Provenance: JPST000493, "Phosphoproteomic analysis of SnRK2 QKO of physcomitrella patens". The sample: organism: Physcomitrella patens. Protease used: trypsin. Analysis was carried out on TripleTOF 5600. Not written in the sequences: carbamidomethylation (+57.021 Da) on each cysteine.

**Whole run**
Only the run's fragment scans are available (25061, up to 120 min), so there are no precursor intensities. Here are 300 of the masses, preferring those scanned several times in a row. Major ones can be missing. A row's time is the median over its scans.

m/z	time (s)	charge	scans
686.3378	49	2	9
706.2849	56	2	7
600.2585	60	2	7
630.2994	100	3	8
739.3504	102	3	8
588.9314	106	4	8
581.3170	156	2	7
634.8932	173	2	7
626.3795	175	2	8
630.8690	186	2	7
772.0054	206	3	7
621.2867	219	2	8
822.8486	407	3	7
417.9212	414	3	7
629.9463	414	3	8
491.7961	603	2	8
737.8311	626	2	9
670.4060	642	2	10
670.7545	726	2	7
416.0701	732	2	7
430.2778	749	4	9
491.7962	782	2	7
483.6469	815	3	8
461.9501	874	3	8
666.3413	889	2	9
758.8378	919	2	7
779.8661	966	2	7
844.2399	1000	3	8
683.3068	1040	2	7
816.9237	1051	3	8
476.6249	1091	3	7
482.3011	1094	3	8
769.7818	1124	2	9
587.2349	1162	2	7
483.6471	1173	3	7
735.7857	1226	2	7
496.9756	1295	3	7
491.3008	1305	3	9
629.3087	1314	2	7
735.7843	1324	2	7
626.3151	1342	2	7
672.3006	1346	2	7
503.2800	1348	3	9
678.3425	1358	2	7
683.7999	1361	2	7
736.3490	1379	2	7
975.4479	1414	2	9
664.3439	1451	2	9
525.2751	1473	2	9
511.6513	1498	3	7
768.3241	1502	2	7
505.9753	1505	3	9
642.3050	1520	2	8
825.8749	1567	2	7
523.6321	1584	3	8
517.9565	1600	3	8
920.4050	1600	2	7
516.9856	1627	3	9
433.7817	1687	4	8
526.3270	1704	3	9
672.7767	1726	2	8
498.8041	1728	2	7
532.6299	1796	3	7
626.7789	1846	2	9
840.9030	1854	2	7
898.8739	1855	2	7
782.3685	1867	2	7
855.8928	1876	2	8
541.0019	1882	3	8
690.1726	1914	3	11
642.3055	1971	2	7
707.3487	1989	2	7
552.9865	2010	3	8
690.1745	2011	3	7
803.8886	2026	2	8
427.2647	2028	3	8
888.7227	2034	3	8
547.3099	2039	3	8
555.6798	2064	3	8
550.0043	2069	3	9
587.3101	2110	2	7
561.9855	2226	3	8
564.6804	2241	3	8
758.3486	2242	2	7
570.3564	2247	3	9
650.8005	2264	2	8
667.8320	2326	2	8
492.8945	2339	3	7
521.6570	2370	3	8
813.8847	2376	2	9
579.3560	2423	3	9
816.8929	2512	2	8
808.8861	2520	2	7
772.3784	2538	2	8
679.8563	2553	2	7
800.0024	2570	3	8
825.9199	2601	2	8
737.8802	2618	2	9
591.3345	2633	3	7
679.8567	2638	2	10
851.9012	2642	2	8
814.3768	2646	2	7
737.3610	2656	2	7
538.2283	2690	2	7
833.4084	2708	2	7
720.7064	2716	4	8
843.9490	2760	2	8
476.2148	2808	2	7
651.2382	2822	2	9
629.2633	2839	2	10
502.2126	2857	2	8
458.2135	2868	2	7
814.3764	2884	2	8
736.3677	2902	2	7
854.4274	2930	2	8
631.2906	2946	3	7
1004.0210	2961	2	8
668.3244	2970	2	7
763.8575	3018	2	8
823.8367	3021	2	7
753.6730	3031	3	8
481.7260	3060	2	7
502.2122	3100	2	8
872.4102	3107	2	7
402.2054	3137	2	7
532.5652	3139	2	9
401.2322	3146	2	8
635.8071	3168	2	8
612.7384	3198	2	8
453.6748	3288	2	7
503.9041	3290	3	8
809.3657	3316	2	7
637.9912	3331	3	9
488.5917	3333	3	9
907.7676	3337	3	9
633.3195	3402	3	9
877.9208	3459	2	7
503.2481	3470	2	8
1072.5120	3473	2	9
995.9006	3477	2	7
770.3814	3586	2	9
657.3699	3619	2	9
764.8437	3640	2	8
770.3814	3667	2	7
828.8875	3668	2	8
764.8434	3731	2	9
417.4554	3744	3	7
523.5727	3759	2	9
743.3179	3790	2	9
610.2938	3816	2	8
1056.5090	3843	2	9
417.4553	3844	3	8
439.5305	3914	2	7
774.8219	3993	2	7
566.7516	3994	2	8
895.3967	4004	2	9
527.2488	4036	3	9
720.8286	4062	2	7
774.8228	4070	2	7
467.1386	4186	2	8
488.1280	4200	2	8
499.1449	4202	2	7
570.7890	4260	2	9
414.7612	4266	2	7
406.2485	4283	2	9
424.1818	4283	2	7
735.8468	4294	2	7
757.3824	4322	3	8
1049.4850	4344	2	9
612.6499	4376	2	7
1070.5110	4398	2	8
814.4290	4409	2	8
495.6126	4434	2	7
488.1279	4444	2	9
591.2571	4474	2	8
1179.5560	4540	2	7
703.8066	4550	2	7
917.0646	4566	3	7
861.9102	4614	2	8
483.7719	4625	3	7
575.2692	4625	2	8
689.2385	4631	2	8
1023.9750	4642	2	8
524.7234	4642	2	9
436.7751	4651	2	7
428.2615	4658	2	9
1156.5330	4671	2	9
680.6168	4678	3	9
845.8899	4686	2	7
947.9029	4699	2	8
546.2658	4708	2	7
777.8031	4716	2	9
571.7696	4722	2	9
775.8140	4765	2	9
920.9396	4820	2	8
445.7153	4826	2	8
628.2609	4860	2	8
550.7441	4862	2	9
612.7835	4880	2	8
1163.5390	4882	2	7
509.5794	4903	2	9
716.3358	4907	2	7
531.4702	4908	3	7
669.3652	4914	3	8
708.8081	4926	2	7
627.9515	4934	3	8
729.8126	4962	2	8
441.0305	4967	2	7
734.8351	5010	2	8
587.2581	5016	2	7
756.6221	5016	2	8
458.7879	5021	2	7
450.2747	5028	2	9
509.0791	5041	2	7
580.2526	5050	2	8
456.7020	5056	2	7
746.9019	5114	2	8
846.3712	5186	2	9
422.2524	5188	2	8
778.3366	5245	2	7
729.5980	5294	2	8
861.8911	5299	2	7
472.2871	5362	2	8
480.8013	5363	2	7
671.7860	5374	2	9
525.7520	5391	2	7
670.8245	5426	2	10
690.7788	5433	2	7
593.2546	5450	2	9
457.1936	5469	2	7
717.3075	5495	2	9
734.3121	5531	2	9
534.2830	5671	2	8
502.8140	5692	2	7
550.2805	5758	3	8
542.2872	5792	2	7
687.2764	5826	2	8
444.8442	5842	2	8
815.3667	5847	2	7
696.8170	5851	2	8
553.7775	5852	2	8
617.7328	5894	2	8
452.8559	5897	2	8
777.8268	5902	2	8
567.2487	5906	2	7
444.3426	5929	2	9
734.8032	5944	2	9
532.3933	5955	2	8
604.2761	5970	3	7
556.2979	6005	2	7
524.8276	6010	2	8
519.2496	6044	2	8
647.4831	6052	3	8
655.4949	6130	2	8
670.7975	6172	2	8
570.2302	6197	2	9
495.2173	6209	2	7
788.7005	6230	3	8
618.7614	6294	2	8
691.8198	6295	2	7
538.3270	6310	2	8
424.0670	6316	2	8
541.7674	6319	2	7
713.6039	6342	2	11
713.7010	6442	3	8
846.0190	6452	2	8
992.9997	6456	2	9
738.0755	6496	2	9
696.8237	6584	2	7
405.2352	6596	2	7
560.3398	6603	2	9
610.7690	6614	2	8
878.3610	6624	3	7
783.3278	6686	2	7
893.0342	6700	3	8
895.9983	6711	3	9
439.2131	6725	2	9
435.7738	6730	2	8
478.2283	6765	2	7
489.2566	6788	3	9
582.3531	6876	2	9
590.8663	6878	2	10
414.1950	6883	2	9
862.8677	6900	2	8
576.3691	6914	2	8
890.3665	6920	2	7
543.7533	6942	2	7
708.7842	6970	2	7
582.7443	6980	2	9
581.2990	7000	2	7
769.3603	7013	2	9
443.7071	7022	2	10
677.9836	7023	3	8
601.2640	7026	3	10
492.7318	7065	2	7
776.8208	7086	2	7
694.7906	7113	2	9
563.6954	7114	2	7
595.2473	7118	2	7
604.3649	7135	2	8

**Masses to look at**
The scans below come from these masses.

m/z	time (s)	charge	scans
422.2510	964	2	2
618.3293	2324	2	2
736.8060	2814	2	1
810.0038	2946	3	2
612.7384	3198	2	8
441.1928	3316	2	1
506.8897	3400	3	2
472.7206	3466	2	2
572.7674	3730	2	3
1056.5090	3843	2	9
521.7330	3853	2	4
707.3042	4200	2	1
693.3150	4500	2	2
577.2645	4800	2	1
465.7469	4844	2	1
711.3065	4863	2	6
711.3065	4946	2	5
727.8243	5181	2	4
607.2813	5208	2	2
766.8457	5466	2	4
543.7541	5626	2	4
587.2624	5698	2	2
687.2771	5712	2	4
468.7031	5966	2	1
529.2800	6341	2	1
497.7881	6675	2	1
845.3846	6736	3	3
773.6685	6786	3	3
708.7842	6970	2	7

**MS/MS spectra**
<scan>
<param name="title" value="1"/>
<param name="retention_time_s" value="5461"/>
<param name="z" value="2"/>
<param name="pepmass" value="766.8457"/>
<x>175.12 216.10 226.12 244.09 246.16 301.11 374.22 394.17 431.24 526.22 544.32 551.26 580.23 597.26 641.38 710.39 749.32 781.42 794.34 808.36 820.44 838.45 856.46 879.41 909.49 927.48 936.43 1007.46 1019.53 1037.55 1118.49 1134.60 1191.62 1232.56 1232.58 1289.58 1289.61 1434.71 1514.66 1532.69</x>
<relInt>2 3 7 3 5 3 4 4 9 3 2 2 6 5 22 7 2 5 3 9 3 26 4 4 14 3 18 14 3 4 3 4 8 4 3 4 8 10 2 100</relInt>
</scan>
Peak annotations:
175.12  y1
246.16  y2
374.22  y3
431.24  y4
544.32  y5
641.38  y6
808.36  y7
879.41  y8
936.43  y9
1007.46  y10
1232.58  y12
1289.61  y13
244.09  b2
301.11  b3
526.22  b5
597.26  b6
710.39  y7-H3PO4
781.42  y8-H3PO4
838.45  y9-H3PO4
909.49  y10-H3PO4
1037.55  y11-H3PO4
1118.49  y11-NH3
1134.60  y12-H3PO4
1191.62  y13-H3PO4
580.23  b6-NH3
794.34  b9-H3PO4
216.10  a2
1532.69  precursor
226.12  int(PQ)
Likeliest peptide: NEGPQAGAS(+79.97)PLGQAR, 0.99

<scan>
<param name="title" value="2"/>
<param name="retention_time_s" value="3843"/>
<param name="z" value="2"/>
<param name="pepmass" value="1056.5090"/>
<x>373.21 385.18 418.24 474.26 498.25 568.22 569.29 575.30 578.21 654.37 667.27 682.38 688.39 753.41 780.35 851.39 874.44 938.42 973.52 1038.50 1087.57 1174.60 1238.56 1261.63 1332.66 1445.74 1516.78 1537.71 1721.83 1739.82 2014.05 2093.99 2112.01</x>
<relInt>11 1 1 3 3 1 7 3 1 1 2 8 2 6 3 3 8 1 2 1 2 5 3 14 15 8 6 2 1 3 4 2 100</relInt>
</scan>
Peak annotations:
373.21  y3
474.26  y4
575.30  y5
688.39  y6
874.44  y8
973.52  y9
1087.57  y10
1174.60  y11
1261.63  y12
1332.66  y13
1445.74  y14
1516.78  y15
667.27  b6
780.35  b7
851.39  b8
938.42  b9
1238.56  b12
1537.71  b15
1739.82  b17
385.18  b4-H3PO4
498.25  b5-H3PO4
569.29  b6-H3PO4
682.38  b7-H3PO4
753.41  b8-H3PO4
2112.01  precursor
Likeliest peptide: VES(+79.97)SLALASSNVGEITTPEK, 0.65; alternatively VESS(+79.97)LALASSNVGEITTPEK, 0.30
The doubt is over which residue is modified.

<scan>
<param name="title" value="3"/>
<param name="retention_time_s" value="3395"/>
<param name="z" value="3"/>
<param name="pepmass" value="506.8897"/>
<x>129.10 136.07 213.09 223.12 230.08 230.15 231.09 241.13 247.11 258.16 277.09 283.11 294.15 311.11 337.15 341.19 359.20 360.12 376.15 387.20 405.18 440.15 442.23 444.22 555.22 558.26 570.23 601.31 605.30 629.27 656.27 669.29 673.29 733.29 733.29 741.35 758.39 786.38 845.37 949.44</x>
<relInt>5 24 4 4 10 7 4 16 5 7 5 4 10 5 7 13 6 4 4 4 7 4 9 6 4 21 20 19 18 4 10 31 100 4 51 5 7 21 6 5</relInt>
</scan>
Peak annotations:
294.15  y2
570.23  y4
733.29  y5
258.16  b2
444.22  b4
558.26  b5
673.29  b6
337.15  b6^2+
786.38  b7
949.44  b8
129.10  y1-H2O
230.15  y2-CH4SO
669.29  y5-CH4SO
241.13  b2-NH3
656.27  b6-NH3
277.09  int(M(+15.99)E)
311.11  int(YM(+15.99))
440.15  int(YM(+15.99)E)
136.07  imm Y
Likeliest peptide: TREGNDLYM(+15.99)EM(+15.99)K, 0.99

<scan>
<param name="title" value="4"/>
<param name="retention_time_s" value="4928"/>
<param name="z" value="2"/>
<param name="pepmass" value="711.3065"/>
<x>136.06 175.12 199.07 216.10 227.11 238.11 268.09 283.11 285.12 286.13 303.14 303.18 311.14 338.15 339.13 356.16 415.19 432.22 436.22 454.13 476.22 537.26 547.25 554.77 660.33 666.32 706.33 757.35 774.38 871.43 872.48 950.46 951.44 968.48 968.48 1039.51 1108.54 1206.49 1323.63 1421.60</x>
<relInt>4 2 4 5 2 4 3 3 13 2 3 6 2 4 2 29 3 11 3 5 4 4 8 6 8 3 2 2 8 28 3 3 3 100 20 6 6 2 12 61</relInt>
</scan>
Peak annotations:
175.12  y1
303.18  y2
432.22  y3
547.25  y4
660.33  y5
774.38  y6
871.43  y7
436.22  y7^2+
968.48  y8
1039.51  y9
1206.49  y10
216.10  b2
454.13  b4
415.19  y3-NH3
757.35  y6-NH3
950.46  y8-H2O
951.44  y8-NH3
476.22  y8-NH3^2+
1108.54  y10-H3PO4
554.77  y10-H3PO4^2+
199.07  b2-NH3
285.12  b3-H3PO4
356.16  b4-H3PO4
1421.60  precursor
537.26  int(PPNLD)
Likeliest peptide: TNS(+79.97)APPNLDEQR, 0.99

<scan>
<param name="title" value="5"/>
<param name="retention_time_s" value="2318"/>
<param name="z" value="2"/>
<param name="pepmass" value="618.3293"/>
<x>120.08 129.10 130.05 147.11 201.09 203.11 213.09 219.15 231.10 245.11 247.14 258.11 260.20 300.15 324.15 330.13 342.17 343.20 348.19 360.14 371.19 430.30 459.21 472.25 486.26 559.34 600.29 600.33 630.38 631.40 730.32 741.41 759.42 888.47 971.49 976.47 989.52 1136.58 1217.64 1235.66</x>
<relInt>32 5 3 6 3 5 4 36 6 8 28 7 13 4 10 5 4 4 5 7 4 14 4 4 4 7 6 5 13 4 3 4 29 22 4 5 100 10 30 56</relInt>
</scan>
Peak annotations:
147.11  y1
260.20  y2
430.30  y4
559.34  y5
630.38  y6
759.42  y7
888.47  y8
989.52  y9
1136.58  y10
247.14  b2
348.19  b3
976.47  b9
129.10  y1-H2O
741.41  y7-H2O
971.49  y9-H2O
486.26  y9-H2O^2+
219.15  a2
1235.66  precursor
213.09  int(TE-H2O)
231.10  int(TE)
258.11  int(AEG)
300.15  int(EGI)
330.13  int(EQ(+0.98)A)
360.14  int(TEQ(+0.98))
371.19  int(AEGI)
120.08  imm F
Likeliest peptide: VFTEQ(+0.98)AEGILK, 0.99

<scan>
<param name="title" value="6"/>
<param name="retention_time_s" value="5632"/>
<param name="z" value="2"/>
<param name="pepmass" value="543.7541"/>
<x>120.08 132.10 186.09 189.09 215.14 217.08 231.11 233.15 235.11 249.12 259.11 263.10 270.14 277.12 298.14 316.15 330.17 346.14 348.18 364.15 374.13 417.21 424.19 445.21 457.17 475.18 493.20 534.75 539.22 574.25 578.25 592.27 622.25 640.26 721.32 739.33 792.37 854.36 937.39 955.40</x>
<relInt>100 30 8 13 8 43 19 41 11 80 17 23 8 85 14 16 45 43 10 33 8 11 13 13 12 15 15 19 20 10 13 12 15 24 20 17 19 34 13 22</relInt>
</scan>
Peak annotations:
132.10  y1
233.15  y2
348.18  y3
277.12  b2
424.19  b3
539.22  b4
640.26  b5
739.33  b6
854.36  b7
955.40  b8
215.14  y2-H2O
330.17  y3-H2O
792.37  y7-H2O
259.11  b2-H2O
622.25  b5-H2O
721.32  b6-H2O
937.39  b8-H2O
249.12  a2
534.75  precursor-H2O^2+
189.09  int(DT-CO)
217.08  int(DT)
235.11  int(FD-CO)
263.10  int(FD)
298.14  int(DTV-H2O)
316.15  int(DTV)
346.14  int(FDT-H2O)
364.15  int(FDT)
493.20  int(EFDT)
120.08  imm F
Likeliest peptide: FEFDTVDTL, 0.99

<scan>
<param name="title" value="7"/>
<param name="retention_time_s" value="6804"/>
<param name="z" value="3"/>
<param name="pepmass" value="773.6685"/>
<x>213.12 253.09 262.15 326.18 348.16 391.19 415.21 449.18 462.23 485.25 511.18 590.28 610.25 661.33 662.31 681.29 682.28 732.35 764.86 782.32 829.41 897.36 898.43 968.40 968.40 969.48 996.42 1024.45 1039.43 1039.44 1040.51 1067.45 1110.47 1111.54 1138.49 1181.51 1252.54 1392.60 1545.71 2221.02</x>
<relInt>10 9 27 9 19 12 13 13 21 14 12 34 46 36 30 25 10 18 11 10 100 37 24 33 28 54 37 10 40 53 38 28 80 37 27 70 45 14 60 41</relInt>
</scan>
Peak annotations:
262.15  y2
391.19  y3
462.23  y4
590.28  y5
661.33  y6
732.35  y7
829.41  y8
415.21  y8^2+
996.42  y9
1067.45  y10
1138.49  y11
253.09  b2
511.18  b4
610.25  b5
681.29  b6
782.32  b7
897.36  b8
449.18  b8^2+
968.40  b9
1039.43  b10
1110.47  b11
1181.51  b12
1252.54  b13
898.43  y9-H3PO4
969.48  y10-H3PO4
485.25  y10-H3PO4^2+
1040.51  y11-H3PO4
1111.54  y12-H3PO4
1392.60  b15-H3PO4
Likeliest peptide: HDEEVATDAAAAAAS(+79.97)PAAQAESR, 0.99

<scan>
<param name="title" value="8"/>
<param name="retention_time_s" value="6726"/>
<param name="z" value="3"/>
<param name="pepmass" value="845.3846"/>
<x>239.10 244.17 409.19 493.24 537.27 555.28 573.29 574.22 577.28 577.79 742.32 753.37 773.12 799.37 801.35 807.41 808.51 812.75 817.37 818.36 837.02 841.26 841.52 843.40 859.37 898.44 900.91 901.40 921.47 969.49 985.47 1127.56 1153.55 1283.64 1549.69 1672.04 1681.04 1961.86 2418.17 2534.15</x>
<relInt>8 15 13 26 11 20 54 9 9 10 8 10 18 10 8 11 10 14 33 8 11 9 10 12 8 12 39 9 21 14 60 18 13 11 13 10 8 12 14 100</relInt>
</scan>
Peak annotations:
244.17  y2
817.37  y7
409.19  y7^2+
985.47  y9
493.24  y9^2+
1153.55  y11
577.28  y11^2+
573.29  b5
799.37  b7
898.44  b8
969.49  b9
1127.56  b11
1549.69  b15
859.37  b17^2+
1961.86  b19
921.47  y9-CH4SO
555.28  b5-H2O
2534.15  precursor
574.22  int(PM(+15.99)AEE)
Likeliest peptide: KEESVPEVASASS(+79.97)PAPAPM(+15.99)AEEPK, 0.70; alternatively KEESVPEVASAS(+79.97)SPAPAPM(+15.99)AEEPK, 0.15
The doubt is over which residue is modified.

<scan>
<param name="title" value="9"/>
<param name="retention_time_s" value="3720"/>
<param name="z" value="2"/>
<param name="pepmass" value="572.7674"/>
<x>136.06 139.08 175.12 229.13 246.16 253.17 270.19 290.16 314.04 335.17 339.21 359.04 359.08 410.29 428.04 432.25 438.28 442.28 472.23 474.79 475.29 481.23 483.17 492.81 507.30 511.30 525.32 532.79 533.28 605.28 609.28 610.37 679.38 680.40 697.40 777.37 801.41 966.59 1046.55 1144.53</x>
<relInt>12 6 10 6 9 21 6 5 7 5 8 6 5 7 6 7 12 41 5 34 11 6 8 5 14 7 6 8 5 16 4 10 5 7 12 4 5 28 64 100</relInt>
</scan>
Peak annotations:
175.12  y1
246.16  y2
442.28  y4
609.28  y5
270.19  b2
229.13  y2-NH3
511.30  y5-H3PO4
610.37  y6-H3PO4
777.37  y7-H3PO4
253.17  b2-NH3
339.21  b3-H3PO4
438.28  b4-H3PO4
605.28  b5-H3PO4
801.41  b7-H3PO4
1144.53  precursor
Likeliest peptide: LRS(+79.97)VS(+79.97)PVAR, 0.99

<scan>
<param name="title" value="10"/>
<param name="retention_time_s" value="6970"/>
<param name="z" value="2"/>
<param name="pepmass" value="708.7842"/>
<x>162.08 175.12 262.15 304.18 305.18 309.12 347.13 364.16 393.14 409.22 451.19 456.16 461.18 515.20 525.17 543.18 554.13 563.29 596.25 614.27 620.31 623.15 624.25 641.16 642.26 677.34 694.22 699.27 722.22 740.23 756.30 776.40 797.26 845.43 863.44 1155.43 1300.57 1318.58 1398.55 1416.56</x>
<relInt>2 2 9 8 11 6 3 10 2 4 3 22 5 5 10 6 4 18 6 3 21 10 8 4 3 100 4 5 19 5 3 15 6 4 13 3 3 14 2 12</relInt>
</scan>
Peak annotations:
175.12  y1
262.15  y2
409.22  y3
563.29  y5
620.31  y6
677.34  y7
776.40  y8
863.44  y9
554.13  b4
641.16  b5
740.23  b6
797.26  b7
1155.43  b11
845.43  y9-H2O
309.12  b3-H3PO4
456.16  b4-H3PO4
543.18  b5-H3PO4
623.15  b5-H2O
642.26  b6-H3PO4
722.22  b6-H2O
699.27  b7-H3PO4
756.30  b8-H3PO4
1416.56  precursor
Likeliest peptide: (-17.03)-QQS(+79.97)M(+15.99)SVGGPGFSR, 0.99

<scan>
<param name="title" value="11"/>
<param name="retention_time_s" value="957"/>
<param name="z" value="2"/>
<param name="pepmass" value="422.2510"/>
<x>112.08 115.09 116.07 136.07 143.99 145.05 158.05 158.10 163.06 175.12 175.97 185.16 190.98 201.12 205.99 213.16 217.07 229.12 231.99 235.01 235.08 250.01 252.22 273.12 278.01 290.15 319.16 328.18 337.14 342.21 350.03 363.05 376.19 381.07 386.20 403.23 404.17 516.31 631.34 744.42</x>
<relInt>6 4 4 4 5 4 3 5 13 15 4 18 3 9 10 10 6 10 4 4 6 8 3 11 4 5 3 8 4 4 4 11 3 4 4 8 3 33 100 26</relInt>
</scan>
Peak annotations:
175.12  y1
290.15  y2
403.23  y3
516.31  y4
631.34  y5
744.42  y6
213.16  b2
328.18  b3
273.12  y2-NH3
386.20  y3-NH3
185.16  a2
229.12  int(LD)
Likeliest peptide: VLDLIDR, 0.98

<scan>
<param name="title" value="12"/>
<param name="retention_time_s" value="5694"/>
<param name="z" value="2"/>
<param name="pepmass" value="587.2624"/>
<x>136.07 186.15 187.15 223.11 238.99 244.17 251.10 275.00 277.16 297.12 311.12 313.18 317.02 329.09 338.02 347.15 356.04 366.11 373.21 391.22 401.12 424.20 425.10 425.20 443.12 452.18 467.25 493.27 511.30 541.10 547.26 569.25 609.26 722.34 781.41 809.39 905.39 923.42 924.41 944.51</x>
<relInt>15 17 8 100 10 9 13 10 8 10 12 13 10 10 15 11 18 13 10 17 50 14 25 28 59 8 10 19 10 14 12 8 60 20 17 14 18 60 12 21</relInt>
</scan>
Peak annotations:
244.17  y2
609.26  y5
722.34  y6
809.39  y7
923.42  y8
251.10  b2
452.18  b4
313.18  y3-H3PO4
547.26  b5-H2O
223.11  a2
Likeliest peptide: SYNSLPTS(+79.97)PK, 0.95

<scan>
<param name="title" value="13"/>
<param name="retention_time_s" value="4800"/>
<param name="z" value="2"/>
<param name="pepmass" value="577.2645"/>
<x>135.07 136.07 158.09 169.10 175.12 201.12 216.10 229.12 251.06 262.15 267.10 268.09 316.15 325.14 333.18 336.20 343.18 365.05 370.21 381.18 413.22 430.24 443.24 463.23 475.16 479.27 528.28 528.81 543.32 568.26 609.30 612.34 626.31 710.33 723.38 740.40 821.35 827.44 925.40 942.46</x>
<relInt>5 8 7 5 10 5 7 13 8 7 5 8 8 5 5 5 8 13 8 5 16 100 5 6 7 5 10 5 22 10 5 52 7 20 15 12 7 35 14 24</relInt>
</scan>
Peak annotations:
175.12  y1
262.15  y2
333.18  y3
430.24  y4
543.32  y5
710.33  y6
925.40  y8
229.12  b2
316.15  b3
821.35  b7
413.22  y4-NH3
612.34  y6-H3PO4
740.40  y7-H3PO4
827.44  y8-H3PO4
942.46  y9-H3PO4
626.31  b6-H3PO4
528.28  precursor-H3PO4^2+
568.26  precursor-H2O^2+
169.10  int(PA)
216.10  int(SQ)
Likeliest peptide: LDSQS(+79.97)LPASR, 0.99

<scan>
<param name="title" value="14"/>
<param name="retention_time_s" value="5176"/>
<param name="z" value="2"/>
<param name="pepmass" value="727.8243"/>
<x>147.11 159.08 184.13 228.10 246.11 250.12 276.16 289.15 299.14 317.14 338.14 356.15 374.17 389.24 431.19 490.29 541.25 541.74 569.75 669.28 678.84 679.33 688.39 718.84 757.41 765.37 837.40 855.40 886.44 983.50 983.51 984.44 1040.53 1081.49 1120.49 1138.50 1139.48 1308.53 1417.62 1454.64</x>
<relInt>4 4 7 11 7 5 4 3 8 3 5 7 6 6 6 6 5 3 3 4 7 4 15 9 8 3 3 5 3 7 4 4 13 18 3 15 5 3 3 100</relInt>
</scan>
Peak annotations:
147.11  y1
276.16  y2
389.24  y3
490.29  y4
688.39  y6
855.40  y7
984.44  y8
1081.49  y9
541.25  y9^2+
1138.50  y10
569.75  y10^2+
159.08  b2
246.11  b3
317.14  b4
374.17  b5
1308.53  b13
757.41  y7-H3PO4
886.44  y8-H3PO4
983.50  y9-H3PO4
1040.53  y10-H3PO4
1120.49  y10-H2O
228.10  b3-H2O
299.14  b4-H2O
356.15  b5-H2O
669.28  b8-H3PO4
289.15  a4
678.84  precursor-H3PO4^2+
1454.64  precursor
Likeliest peptide: TGSAGPES(+79.97)PTTLEK, 0.99

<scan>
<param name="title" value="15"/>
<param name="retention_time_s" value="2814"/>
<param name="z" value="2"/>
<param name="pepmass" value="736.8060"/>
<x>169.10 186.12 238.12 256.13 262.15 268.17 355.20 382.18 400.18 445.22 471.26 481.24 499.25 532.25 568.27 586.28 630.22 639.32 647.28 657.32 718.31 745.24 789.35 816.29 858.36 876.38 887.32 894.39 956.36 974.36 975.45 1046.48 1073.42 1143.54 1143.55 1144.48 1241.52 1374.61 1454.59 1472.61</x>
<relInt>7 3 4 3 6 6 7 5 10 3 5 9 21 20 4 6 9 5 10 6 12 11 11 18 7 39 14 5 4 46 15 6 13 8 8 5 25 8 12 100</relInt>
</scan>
Peak annotations:
262.15  y2
630.22  y5
745.24  y6
816.29  y7
887.32  y8
974.36  y9
1073.42  y10
1144.48  y11
1241.52  y12
400.18  b5
499.25  b6
586.28  b7
657.32  b8
445.22  y4-H3PO4
532.25  y5-H3PO4
647.28  y6-H3PO4
718.31  y7-H3PO4
789.35  y8-H3PO4
876.38  y9-H3PO4
956.36  y9-H2O
975.45  y10-H3PO4
1046.48  y11-H3PO4
1143.54  y12-H3PO4
382.18  b5-H2O
481.24  b6-H2O
568.27  b7-H2O
639.32  b8-H2O
471.26  a6
1472.61  precursor
169.10  int(PA)
238.12  int(SPA-H2O)
256.13  int(SPA)
268.17  int(PAV)
355.20  int(SPAV)
Likeliest peptide: SGSPAVSAADSNS(+79.97)SR, 0.80; alternatively SGSPAVSAADSNSS(+79.97)R, 0.10; alternatively SGSPAVSAADS(+79.97)NSSR, 0.05
The doubt is over which residue is modified.

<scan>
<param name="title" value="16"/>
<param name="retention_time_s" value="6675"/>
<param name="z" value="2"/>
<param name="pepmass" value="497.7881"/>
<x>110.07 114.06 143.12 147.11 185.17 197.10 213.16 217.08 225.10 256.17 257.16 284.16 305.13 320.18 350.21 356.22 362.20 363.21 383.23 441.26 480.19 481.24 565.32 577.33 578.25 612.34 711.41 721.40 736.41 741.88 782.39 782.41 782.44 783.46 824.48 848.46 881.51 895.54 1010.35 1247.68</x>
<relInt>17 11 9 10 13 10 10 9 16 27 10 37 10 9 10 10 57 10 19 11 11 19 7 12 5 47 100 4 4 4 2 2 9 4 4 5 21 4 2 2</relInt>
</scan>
Peak annotations:
147.11  y1
362.20  y3
612.34  y5
711.41  y6
356.22  y6^2+
881.51  y8
441.26  y8^2+
114.06  b1
284.16  b3
383.23  b4
848.46  b8
257.16  y2-H2O
481.24  y4-H2O
256.17  a3
197.10  int(HS-CO)
225.10  int(HS)
110.07  imm H
Likeliest peptide: (+42.01)-AGLVIHSQK, 0.98

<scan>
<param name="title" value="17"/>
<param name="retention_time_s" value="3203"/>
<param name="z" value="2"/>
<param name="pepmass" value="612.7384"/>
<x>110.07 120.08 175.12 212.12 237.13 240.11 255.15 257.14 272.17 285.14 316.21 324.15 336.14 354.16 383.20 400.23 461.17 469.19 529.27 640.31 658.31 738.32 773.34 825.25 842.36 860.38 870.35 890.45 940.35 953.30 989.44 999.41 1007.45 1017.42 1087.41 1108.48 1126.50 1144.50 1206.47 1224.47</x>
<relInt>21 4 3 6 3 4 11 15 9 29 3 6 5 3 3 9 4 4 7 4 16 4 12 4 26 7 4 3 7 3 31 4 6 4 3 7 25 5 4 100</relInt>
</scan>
Peak annotations:
175.12  y1
272.17  y2
400.23  y3
529.27  y4
658.31  y5
773.34  y6
940.35  y7
1087.41  y8
285.14  b2
825.25  b6
953.30  b7
255.15  y2-NH3
383.20  y3-NH3
640.31  y5-H2O
842.36  y7-H3PO4
989.44  y8-H3PO4
354.16  b3-H3PO4
469.19  b4-H3PO4
257.14  a2
1224.47  precursor
110.07  imm H
Likeliest peptide: HFS(+79.97)DEEQPR, 0.99

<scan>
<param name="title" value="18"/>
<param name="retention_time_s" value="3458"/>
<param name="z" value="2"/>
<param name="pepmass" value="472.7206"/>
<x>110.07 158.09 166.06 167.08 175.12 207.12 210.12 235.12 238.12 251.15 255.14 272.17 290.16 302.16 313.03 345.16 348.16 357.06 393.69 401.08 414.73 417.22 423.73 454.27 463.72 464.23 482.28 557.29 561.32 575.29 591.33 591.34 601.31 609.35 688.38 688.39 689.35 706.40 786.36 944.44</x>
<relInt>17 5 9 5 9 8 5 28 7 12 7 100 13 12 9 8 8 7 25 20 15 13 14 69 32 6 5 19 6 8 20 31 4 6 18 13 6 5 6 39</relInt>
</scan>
Peak annotations:
175.12  y1
272.17  y2
345.16  y5^2+
786.36  y6
393.69  y6^2+
255.14  y2-NH3
454.27  y4-H3PO4
591.34  y5-H3PO4
688.39  y6-H3PO4
238.12  b3-H2O
575.29  b6-H3PO4
423.73  precursor-H3PO4^2+
463.72  precursor-H2O^2+
944.44  precursor
207.12  int(PH-CO)
235.12  int(PH)
251.15  int(HL)
110.07  imm H
Likeliest peptide: GTPHLS(+79.97)PR, 0.98

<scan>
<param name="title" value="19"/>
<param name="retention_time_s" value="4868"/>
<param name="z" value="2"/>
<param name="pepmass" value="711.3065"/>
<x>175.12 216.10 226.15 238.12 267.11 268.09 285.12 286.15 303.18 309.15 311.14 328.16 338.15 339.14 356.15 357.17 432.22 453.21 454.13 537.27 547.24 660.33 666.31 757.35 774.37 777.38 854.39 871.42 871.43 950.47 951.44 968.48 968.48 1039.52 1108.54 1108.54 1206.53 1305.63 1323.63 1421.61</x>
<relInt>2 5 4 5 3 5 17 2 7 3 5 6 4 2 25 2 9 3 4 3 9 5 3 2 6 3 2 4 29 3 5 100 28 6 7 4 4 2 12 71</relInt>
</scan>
Same precursor as scan 4. The peaks in common include scan 4's y2, y3, y4, y5, y6, y7, y8 and y9.
Peak annotations:
175.12  y1
303.18  y2
432.22  y3
547.24  y4
660.33  y5
774.37  y6
871.43  y7
968.48  y8
1039.52  y9
1206.53  y10
216.10  b2
454.13  b4
286.15  y2-NH3
757.35  y6-NH3
854.39  y7-NH3
950.47  y8-H2O
951.44  y8-NH3
1108.54  y10-H3PO4
285.12  b3-H3PO4
356.15  b4-H3PO4
453.21  b5-H3PO4
777.38  b8-H3PO4
1421.61  precursor
309.15  int(PPN)
537.27  int(PPNLD)
Likeliest peptide: TNS(+79.97)APPNLDEQR, 0.99

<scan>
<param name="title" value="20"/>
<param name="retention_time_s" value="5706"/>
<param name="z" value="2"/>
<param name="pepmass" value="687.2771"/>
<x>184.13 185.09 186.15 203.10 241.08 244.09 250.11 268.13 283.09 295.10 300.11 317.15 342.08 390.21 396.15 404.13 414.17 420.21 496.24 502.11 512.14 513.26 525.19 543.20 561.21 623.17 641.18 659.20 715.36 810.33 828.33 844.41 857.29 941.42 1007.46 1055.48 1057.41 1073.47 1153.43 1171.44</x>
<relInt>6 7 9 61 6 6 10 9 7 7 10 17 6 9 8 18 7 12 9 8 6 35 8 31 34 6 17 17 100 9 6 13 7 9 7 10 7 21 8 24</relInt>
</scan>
Peak annotations:
203.10  y2
317.15  y3
715.36  y7
844.41  y8
659.20  b6
857.29  b8
1057.41  b10
1171.44  b11
185.09  y2-H2O
244.09  b3-H3PO4
512.14  b5-H2O
561.21  b6-H3PO4
641.18  b6-H2O
1073.47  b11-H3PO4
1153.43  b11-H2O
513.26  int(PTSLN)
Likeliest peptide: SSS(+79.97)STEPTSLNPS, 0.40; alternatively SS(+79.97)SSTEPTSLNPS, 0.30; alternatively S(+79.97)SSSTEPTSLNPS, 0.20; alternatively SSSS(+79.97)TEPTSLNPS, 0.05
The doubt is over which residue is modified.

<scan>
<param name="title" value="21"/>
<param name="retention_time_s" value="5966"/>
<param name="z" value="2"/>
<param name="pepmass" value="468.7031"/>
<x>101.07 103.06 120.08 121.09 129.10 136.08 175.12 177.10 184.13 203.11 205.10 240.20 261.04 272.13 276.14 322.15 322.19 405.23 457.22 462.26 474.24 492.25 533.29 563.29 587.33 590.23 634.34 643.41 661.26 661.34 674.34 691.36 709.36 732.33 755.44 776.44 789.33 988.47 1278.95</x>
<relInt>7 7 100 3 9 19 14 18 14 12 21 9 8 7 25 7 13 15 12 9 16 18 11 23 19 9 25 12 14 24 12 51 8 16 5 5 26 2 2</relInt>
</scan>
Peak annotations:
175.12  y1
322.19  y2
590.23  y4
661.26  y5
789.33  y7
205.10  b2
276.14  b3
405.23  y3-H3PO4
492.25  y4-H3PO4
563.29  y5-H3PO4
634.34  y6-H3PO4
691.36  y7-H3PO4
177.10  a2
120.08  imm F
Likeliest peptide: FGAAST(+79.97)FR, 0.90; alternatively FGAAS(+79.97)TFR, 0.10
The doubt is over which residue is modified.

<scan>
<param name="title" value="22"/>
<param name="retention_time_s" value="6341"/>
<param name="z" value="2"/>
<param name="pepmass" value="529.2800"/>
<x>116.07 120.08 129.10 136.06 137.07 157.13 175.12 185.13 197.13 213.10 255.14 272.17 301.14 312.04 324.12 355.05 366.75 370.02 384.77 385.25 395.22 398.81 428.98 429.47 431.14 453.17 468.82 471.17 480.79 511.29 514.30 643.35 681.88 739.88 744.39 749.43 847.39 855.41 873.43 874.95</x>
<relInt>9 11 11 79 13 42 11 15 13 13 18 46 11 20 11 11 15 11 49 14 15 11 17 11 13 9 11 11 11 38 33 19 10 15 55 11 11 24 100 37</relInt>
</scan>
Peak annotations:
175.12  y1
272.17  y2
385.25  y3
514.30  y4
643.35  y5
744.39  y6
873.43  y7
255.14  y2-NH3
855.41  y7-H2O
157.13  a2
Likeliest peptide: ALETEEIPR, 0.99

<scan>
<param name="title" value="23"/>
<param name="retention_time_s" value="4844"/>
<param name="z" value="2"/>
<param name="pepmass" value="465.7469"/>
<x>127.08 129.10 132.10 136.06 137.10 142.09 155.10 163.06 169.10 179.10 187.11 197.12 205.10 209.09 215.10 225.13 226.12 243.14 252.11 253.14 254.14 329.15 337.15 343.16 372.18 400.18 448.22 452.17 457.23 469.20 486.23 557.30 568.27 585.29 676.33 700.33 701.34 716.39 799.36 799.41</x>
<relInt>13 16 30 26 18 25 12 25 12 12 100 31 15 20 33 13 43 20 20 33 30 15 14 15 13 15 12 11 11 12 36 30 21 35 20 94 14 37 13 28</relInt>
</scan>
Peak annotations:
132.10  y1
716.39  y6
215.10  b2
329.15  b3
457.23  b4
585.29  b5
700.33  b6
799.41  b7
568.27  b5-NH3
187.11  a2
557.30  a5
343.16  int(QDV)
486.23  int(NKQD)
Likeliest peptide: DVNKQDVL, 0.98

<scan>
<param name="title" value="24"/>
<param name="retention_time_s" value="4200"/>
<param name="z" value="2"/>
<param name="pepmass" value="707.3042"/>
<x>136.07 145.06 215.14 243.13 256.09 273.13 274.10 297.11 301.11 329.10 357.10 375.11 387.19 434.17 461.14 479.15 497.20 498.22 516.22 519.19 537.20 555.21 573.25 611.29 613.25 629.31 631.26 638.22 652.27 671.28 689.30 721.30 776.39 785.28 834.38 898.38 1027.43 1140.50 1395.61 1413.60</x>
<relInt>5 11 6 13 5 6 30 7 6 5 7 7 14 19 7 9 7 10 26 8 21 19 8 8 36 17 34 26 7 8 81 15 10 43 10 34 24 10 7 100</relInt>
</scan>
Peak annotations:
297.11  y2
434.17  y3
638.22  y5
785.28  y6
898.38  y7
1027.43  y8
1140.50  y9
145.06  b2
274.10  b3
387.19  b4
516.22  b5
629.31  b6
776.39  b7
721.30  y6-CH4SO
834.38  y7-CH4SO
256.09  b3-H2O
498.22  b5-H2O
1413.60  precursor
Likeliest peptide: SGELEIFGM(+15.99)HYD, 0.99

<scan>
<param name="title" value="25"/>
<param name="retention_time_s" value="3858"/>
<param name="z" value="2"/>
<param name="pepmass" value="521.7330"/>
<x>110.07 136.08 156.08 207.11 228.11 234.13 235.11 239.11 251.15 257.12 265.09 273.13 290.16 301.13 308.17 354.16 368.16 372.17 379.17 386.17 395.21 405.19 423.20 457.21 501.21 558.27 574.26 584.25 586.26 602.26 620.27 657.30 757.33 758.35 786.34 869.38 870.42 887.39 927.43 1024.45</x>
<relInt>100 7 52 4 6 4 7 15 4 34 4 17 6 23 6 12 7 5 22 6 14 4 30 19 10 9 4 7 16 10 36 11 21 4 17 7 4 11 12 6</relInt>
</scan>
Peak annotations:
156.08  y1
257.12  y2
386.17  y3
457.21  y4
620.27  y5
757.33  y6
379.17  y6^2+
927.43  y8
423.20  b4
586.26  b5
657.30  b6
786.34  b7
887.39  b8
239.11  y2-H2O
368.16  y3-H2O
602.26  y5-H2O
405.19  b4-H2O
869.38  b8-H2O
395.21  a4
558.27  a5
207.11  int(YA-CO)
235.11  int(YA)
251.15  int(LH)
273.13  int(HY-CO)
301.13  int(HY)
308.17  int(GLH)
501.21  int(HYAE)
110.07  imm H
136.08  imm Y
Likeliest peptide: DGLHYAETH, 0.99

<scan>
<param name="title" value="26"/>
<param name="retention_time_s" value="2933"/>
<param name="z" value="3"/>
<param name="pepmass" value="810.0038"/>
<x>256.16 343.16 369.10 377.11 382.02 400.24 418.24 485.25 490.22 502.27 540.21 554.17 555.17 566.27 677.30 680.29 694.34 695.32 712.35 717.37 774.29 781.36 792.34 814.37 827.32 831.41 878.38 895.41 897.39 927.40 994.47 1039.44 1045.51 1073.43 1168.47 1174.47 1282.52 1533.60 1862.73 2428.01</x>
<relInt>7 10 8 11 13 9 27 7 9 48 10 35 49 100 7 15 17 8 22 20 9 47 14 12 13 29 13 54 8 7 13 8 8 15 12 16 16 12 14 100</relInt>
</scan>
Peak annotations: none made
Likeliest peptide: no confident match

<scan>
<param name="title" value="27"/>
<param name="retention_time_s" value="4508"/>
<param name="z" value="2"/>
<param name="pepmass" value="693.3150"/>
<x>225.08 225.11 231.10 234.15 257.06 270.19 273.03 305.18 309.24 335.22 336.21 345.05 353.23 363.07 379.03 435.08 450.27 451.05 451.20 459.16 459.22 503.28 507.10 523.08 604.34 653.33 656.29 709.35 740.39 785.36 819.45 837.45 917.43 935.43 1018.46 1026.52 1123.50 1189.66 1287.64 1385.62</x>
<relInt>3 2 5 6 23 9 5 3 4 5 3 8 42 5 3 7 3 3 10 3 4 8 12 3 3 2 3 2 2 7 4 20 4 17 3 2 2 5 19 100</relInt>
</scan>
Peak annotations:
234.15  y2
305.18  y3
503.28  y5
935.43  y9
270.19  b2
451.20  b3
740.39  y8-H3PO4
837.45  y9-H3PO4
917.43  y9-H2O
1018.46  y10-H3PO4
353.23  b3-H3PO4
785.36  b7-H3PO4
1385.62  precursor
Likeliest peptide: RLT(+79.97)PPAS(+79.97)PTASK, 0.99

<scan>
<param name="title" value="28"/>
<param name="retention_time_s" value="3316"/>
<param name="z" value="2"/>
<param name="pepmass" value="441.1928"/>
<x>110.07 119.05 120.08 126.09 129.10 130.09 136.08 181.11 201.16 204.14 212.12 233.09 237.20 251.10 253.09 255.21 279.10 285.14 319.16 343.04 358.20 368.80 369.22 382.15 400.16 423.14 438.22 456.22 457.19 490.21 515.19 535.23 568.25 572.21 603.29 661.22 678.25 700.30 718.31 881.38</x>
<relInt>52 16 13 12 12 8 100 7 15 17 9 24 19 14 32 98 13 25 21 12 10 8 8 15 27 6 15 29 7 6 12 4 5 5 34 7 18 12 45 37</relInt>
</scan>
Peak annotations:
204.14  y2
319.16  y3
456.22  y4
603.29  y5
718.31  y6
279.10  b2
678.25  b5
129.10  y1-H2O
130.09  y1-NH3
438.22  y4-H2O
700.30  y6-H2O
251.10  a2
881.38  precursor
253.09  int(HD)
285.14  int(FH)
400.16  int(DFH)
457.19  int(FHDG)
515.19  int(DFHD)
110.07  imm H
120.08  imm F
136.08  imm Y
Likeliest peptide: YDFHDGK, 0.99

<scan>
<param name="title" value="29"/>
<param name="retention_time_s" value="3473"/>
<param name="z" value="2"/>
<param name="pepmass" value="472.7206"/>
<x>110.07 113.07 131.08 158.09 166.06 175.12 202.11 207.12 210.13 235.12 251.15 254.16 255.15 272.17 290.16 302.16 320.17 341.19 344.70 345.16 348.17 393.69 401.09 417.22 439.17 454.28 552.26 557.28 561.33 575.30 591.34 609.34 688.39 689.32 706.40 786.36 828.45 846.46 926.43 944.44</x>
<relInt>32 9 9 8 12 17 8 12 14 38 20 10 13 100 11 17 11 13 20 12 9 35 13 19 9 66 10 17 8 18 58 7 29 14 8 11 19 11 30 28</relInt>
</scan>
Same precursor as scan 18 and at about the same time. The peaks in common include that scan's y1, y2, y5^2+ and y6^2+.
Peak annotations:
175.12  y1
272.17  y2
439.17  y3
552.26  y4
689.32  y5
345.16  y5^2+
393.69  y6^2+
158.09  y1-NH3
254.16  y2-H2O
255.15  y2-NH3
341.19  y3-H3PO4
454.28  y4-H3PO4
591.34  y5-H3PO4
688.39  y6-H3PO4
344.70  y6-H3PO4^2+
575.30  b6-H3PO4
944.44  precursor
207.12  int(PH-CO)
235.12  int(PH)
251.15  int(HL)
110.07  imm H
Likeliest peptide: GTPHLS(+79.97)PR, 0.99

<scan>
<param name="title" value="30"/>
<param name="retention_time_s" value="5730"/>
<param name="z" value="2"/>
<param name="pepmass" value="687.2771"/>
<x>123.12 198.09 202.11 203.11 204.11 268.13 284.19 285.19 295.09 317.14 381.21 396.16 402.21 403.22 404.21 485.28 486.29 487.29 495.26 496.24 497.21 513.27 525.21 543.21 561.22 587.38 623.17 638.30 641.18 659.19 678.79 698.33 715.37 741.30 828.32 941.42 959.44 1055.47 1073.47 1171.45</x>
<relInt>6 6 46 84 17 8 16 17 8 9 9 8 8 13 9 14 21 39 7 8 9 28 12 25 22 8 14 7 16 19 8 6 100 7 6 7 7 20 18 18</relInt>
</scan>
Peak annotations:
203.11  y2
317.14  y3
715.37  y7
659.19  b6
1171.45  b11
698.33  y7-NH3
561.22  b6-H3PO4
641.18  b6-H2O
1073.47  b11-H3PO4
513.27  int(PTSLN)
Likeliest peptide: SSSS(+79.97)TEPTSLNPS, 0.20; alternatively SSS(+79.97)STEPTSLNPS, 0.15; alternatively SS(+79.97)SSTEPTSLNPS, 0.15; alternatively S(+79.97)SSSTEPTSLNPS, 0.10
The doubt is over which residue is modified.

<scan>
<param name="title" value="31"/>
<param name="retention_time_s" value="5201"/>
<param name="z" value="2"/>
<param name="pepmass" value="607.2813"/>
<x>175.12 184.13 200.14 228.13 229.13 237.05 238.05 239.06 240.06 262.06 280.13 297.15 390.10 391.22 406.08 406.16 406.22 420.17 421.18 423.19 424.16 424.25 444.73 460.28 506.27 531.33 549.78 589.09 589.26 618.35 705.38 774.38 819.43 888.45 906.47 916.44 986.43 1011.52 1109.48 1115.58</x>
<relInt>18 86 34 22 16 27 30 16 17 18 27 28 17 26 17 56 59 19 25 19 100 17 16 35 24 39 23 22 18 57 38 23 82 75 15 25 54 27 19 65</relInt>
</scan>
Peak annotations:
175.12  y1
460.28  y4
531.33  y5
618.35  y6
705.38  y7
819.43  y8
986.43  y9
228.13  b2
229.13  y2-NH3
888.45  y9-H3PO4
444.73  y9-H3PO4^2+
297.15  b3-H3PO4
200.14  a2
Likeliest peptide: NLS(+79.97)NSSATLAR, 0.99

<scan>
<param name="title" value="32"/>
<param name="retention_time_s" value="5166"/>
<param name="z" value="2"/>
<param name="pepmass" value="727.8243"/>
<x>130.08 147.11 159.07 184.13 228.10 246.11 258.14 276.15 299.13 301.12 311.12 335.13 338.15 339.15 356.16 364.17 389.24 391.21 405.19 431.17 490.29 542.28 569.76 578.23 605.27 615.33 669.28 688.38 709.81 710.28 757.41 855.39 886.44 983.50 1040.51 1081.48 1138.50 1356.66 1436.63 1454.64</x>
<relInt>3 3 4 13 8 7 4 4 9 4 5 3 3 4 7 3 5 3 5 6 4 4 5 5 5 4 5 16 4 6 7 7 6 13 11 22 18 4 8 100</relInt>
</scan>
The same precursor as scan 14 and at about the same time. Shared peaks include scan 14's y2, y3, y4, y6, y7, y9, y10 and y10^2+.
Peak annotations:
147.11  y1
276.15  y2
389.24  y3
490.29  y4
688.38  y6
855.39  y7
1081.48  y9
1138.50  y10
569.76  y10^2+
605.27  y11^2+
159.07  b2
246.11  b3
258.14  y2-H2O
757.41  y7-H3PO4
886.44  y8-H3PO4
983.50  y9-H3PO4
1040.51  y10-H3PO4
228.10  b3-H2O
299.13  b4-H2O
356.16  b5-H2O
669.28  b8-H3PO4
1454.64  precursor
542.28  int(PTTLE)
Likeliest peptide: TGSAGPES(+79.97)PTTLEK, 0.99

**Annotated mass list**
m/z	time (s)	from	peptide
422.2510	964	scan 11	VLDLIDR
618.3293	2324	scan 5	VFTEQ(+0.98)AEGILK
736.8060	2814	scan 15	SGSPAVSAADSNS(+79.97)SR (site uncertain)
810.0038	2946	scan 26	unknown
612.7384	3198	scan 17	HFS(+79.97)DEEQPR
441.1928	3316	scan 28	YDFHDGK
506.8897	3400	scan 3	TREGNDLYM(+15.99)EM(+15.99)K
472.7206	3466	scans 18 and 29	GTPHLS(+79.97)PR
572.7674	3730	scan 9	LRS(+79.97)VS(+79.97)PVAR
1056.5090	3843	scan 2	VES(+79.97)SLALASSNVGEITTPEK (site uncertain)
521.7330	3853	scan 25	DGLHYAETH
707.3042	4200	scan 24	SGELEIFGM(+15.99)HYD
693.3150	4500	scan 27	RLT(+79.97)PPAS(+79.97)PTASK
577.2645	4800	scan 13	LDSQS(+79.97)LPASR
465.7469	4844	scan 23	DVNKQDVL
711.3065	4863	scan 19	TNS(+79.97)APPNLDEQR
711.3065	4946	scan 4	TNS(+79.97)APPNLDEQR
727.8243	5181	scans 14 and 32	TGSAGPES(+79.97)PTTLEK
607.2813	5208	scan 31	NLS(+79.97)NSSATLAR
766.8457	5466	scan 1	NEGPQAGAS(+79.97)PLGQAR
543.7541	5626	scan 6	FEFDTVDTL
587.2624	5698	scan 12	SYNSLPTS(+79.97)PK
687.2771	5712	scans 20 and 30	SSS(+79.97)STEPTSLNPS (site uncertain)
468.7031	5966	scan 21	FGAAST(+79.97)FR (site uncertain)
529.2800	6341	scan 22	ALETEEIPR
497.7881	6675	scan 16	(+42.01)-AGLVIHSQK
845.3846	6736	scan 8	KEESVPEVASASS(+79.97)PAPAPM(+15.99)AEEPK (site uncertain)
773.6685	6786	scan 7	HDEEVATDAAAAAAS(+79.97)PAAQAESR
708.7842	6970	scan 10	(-17.03)-QQS(+79.97)M(+15.99)SVGGPGFSR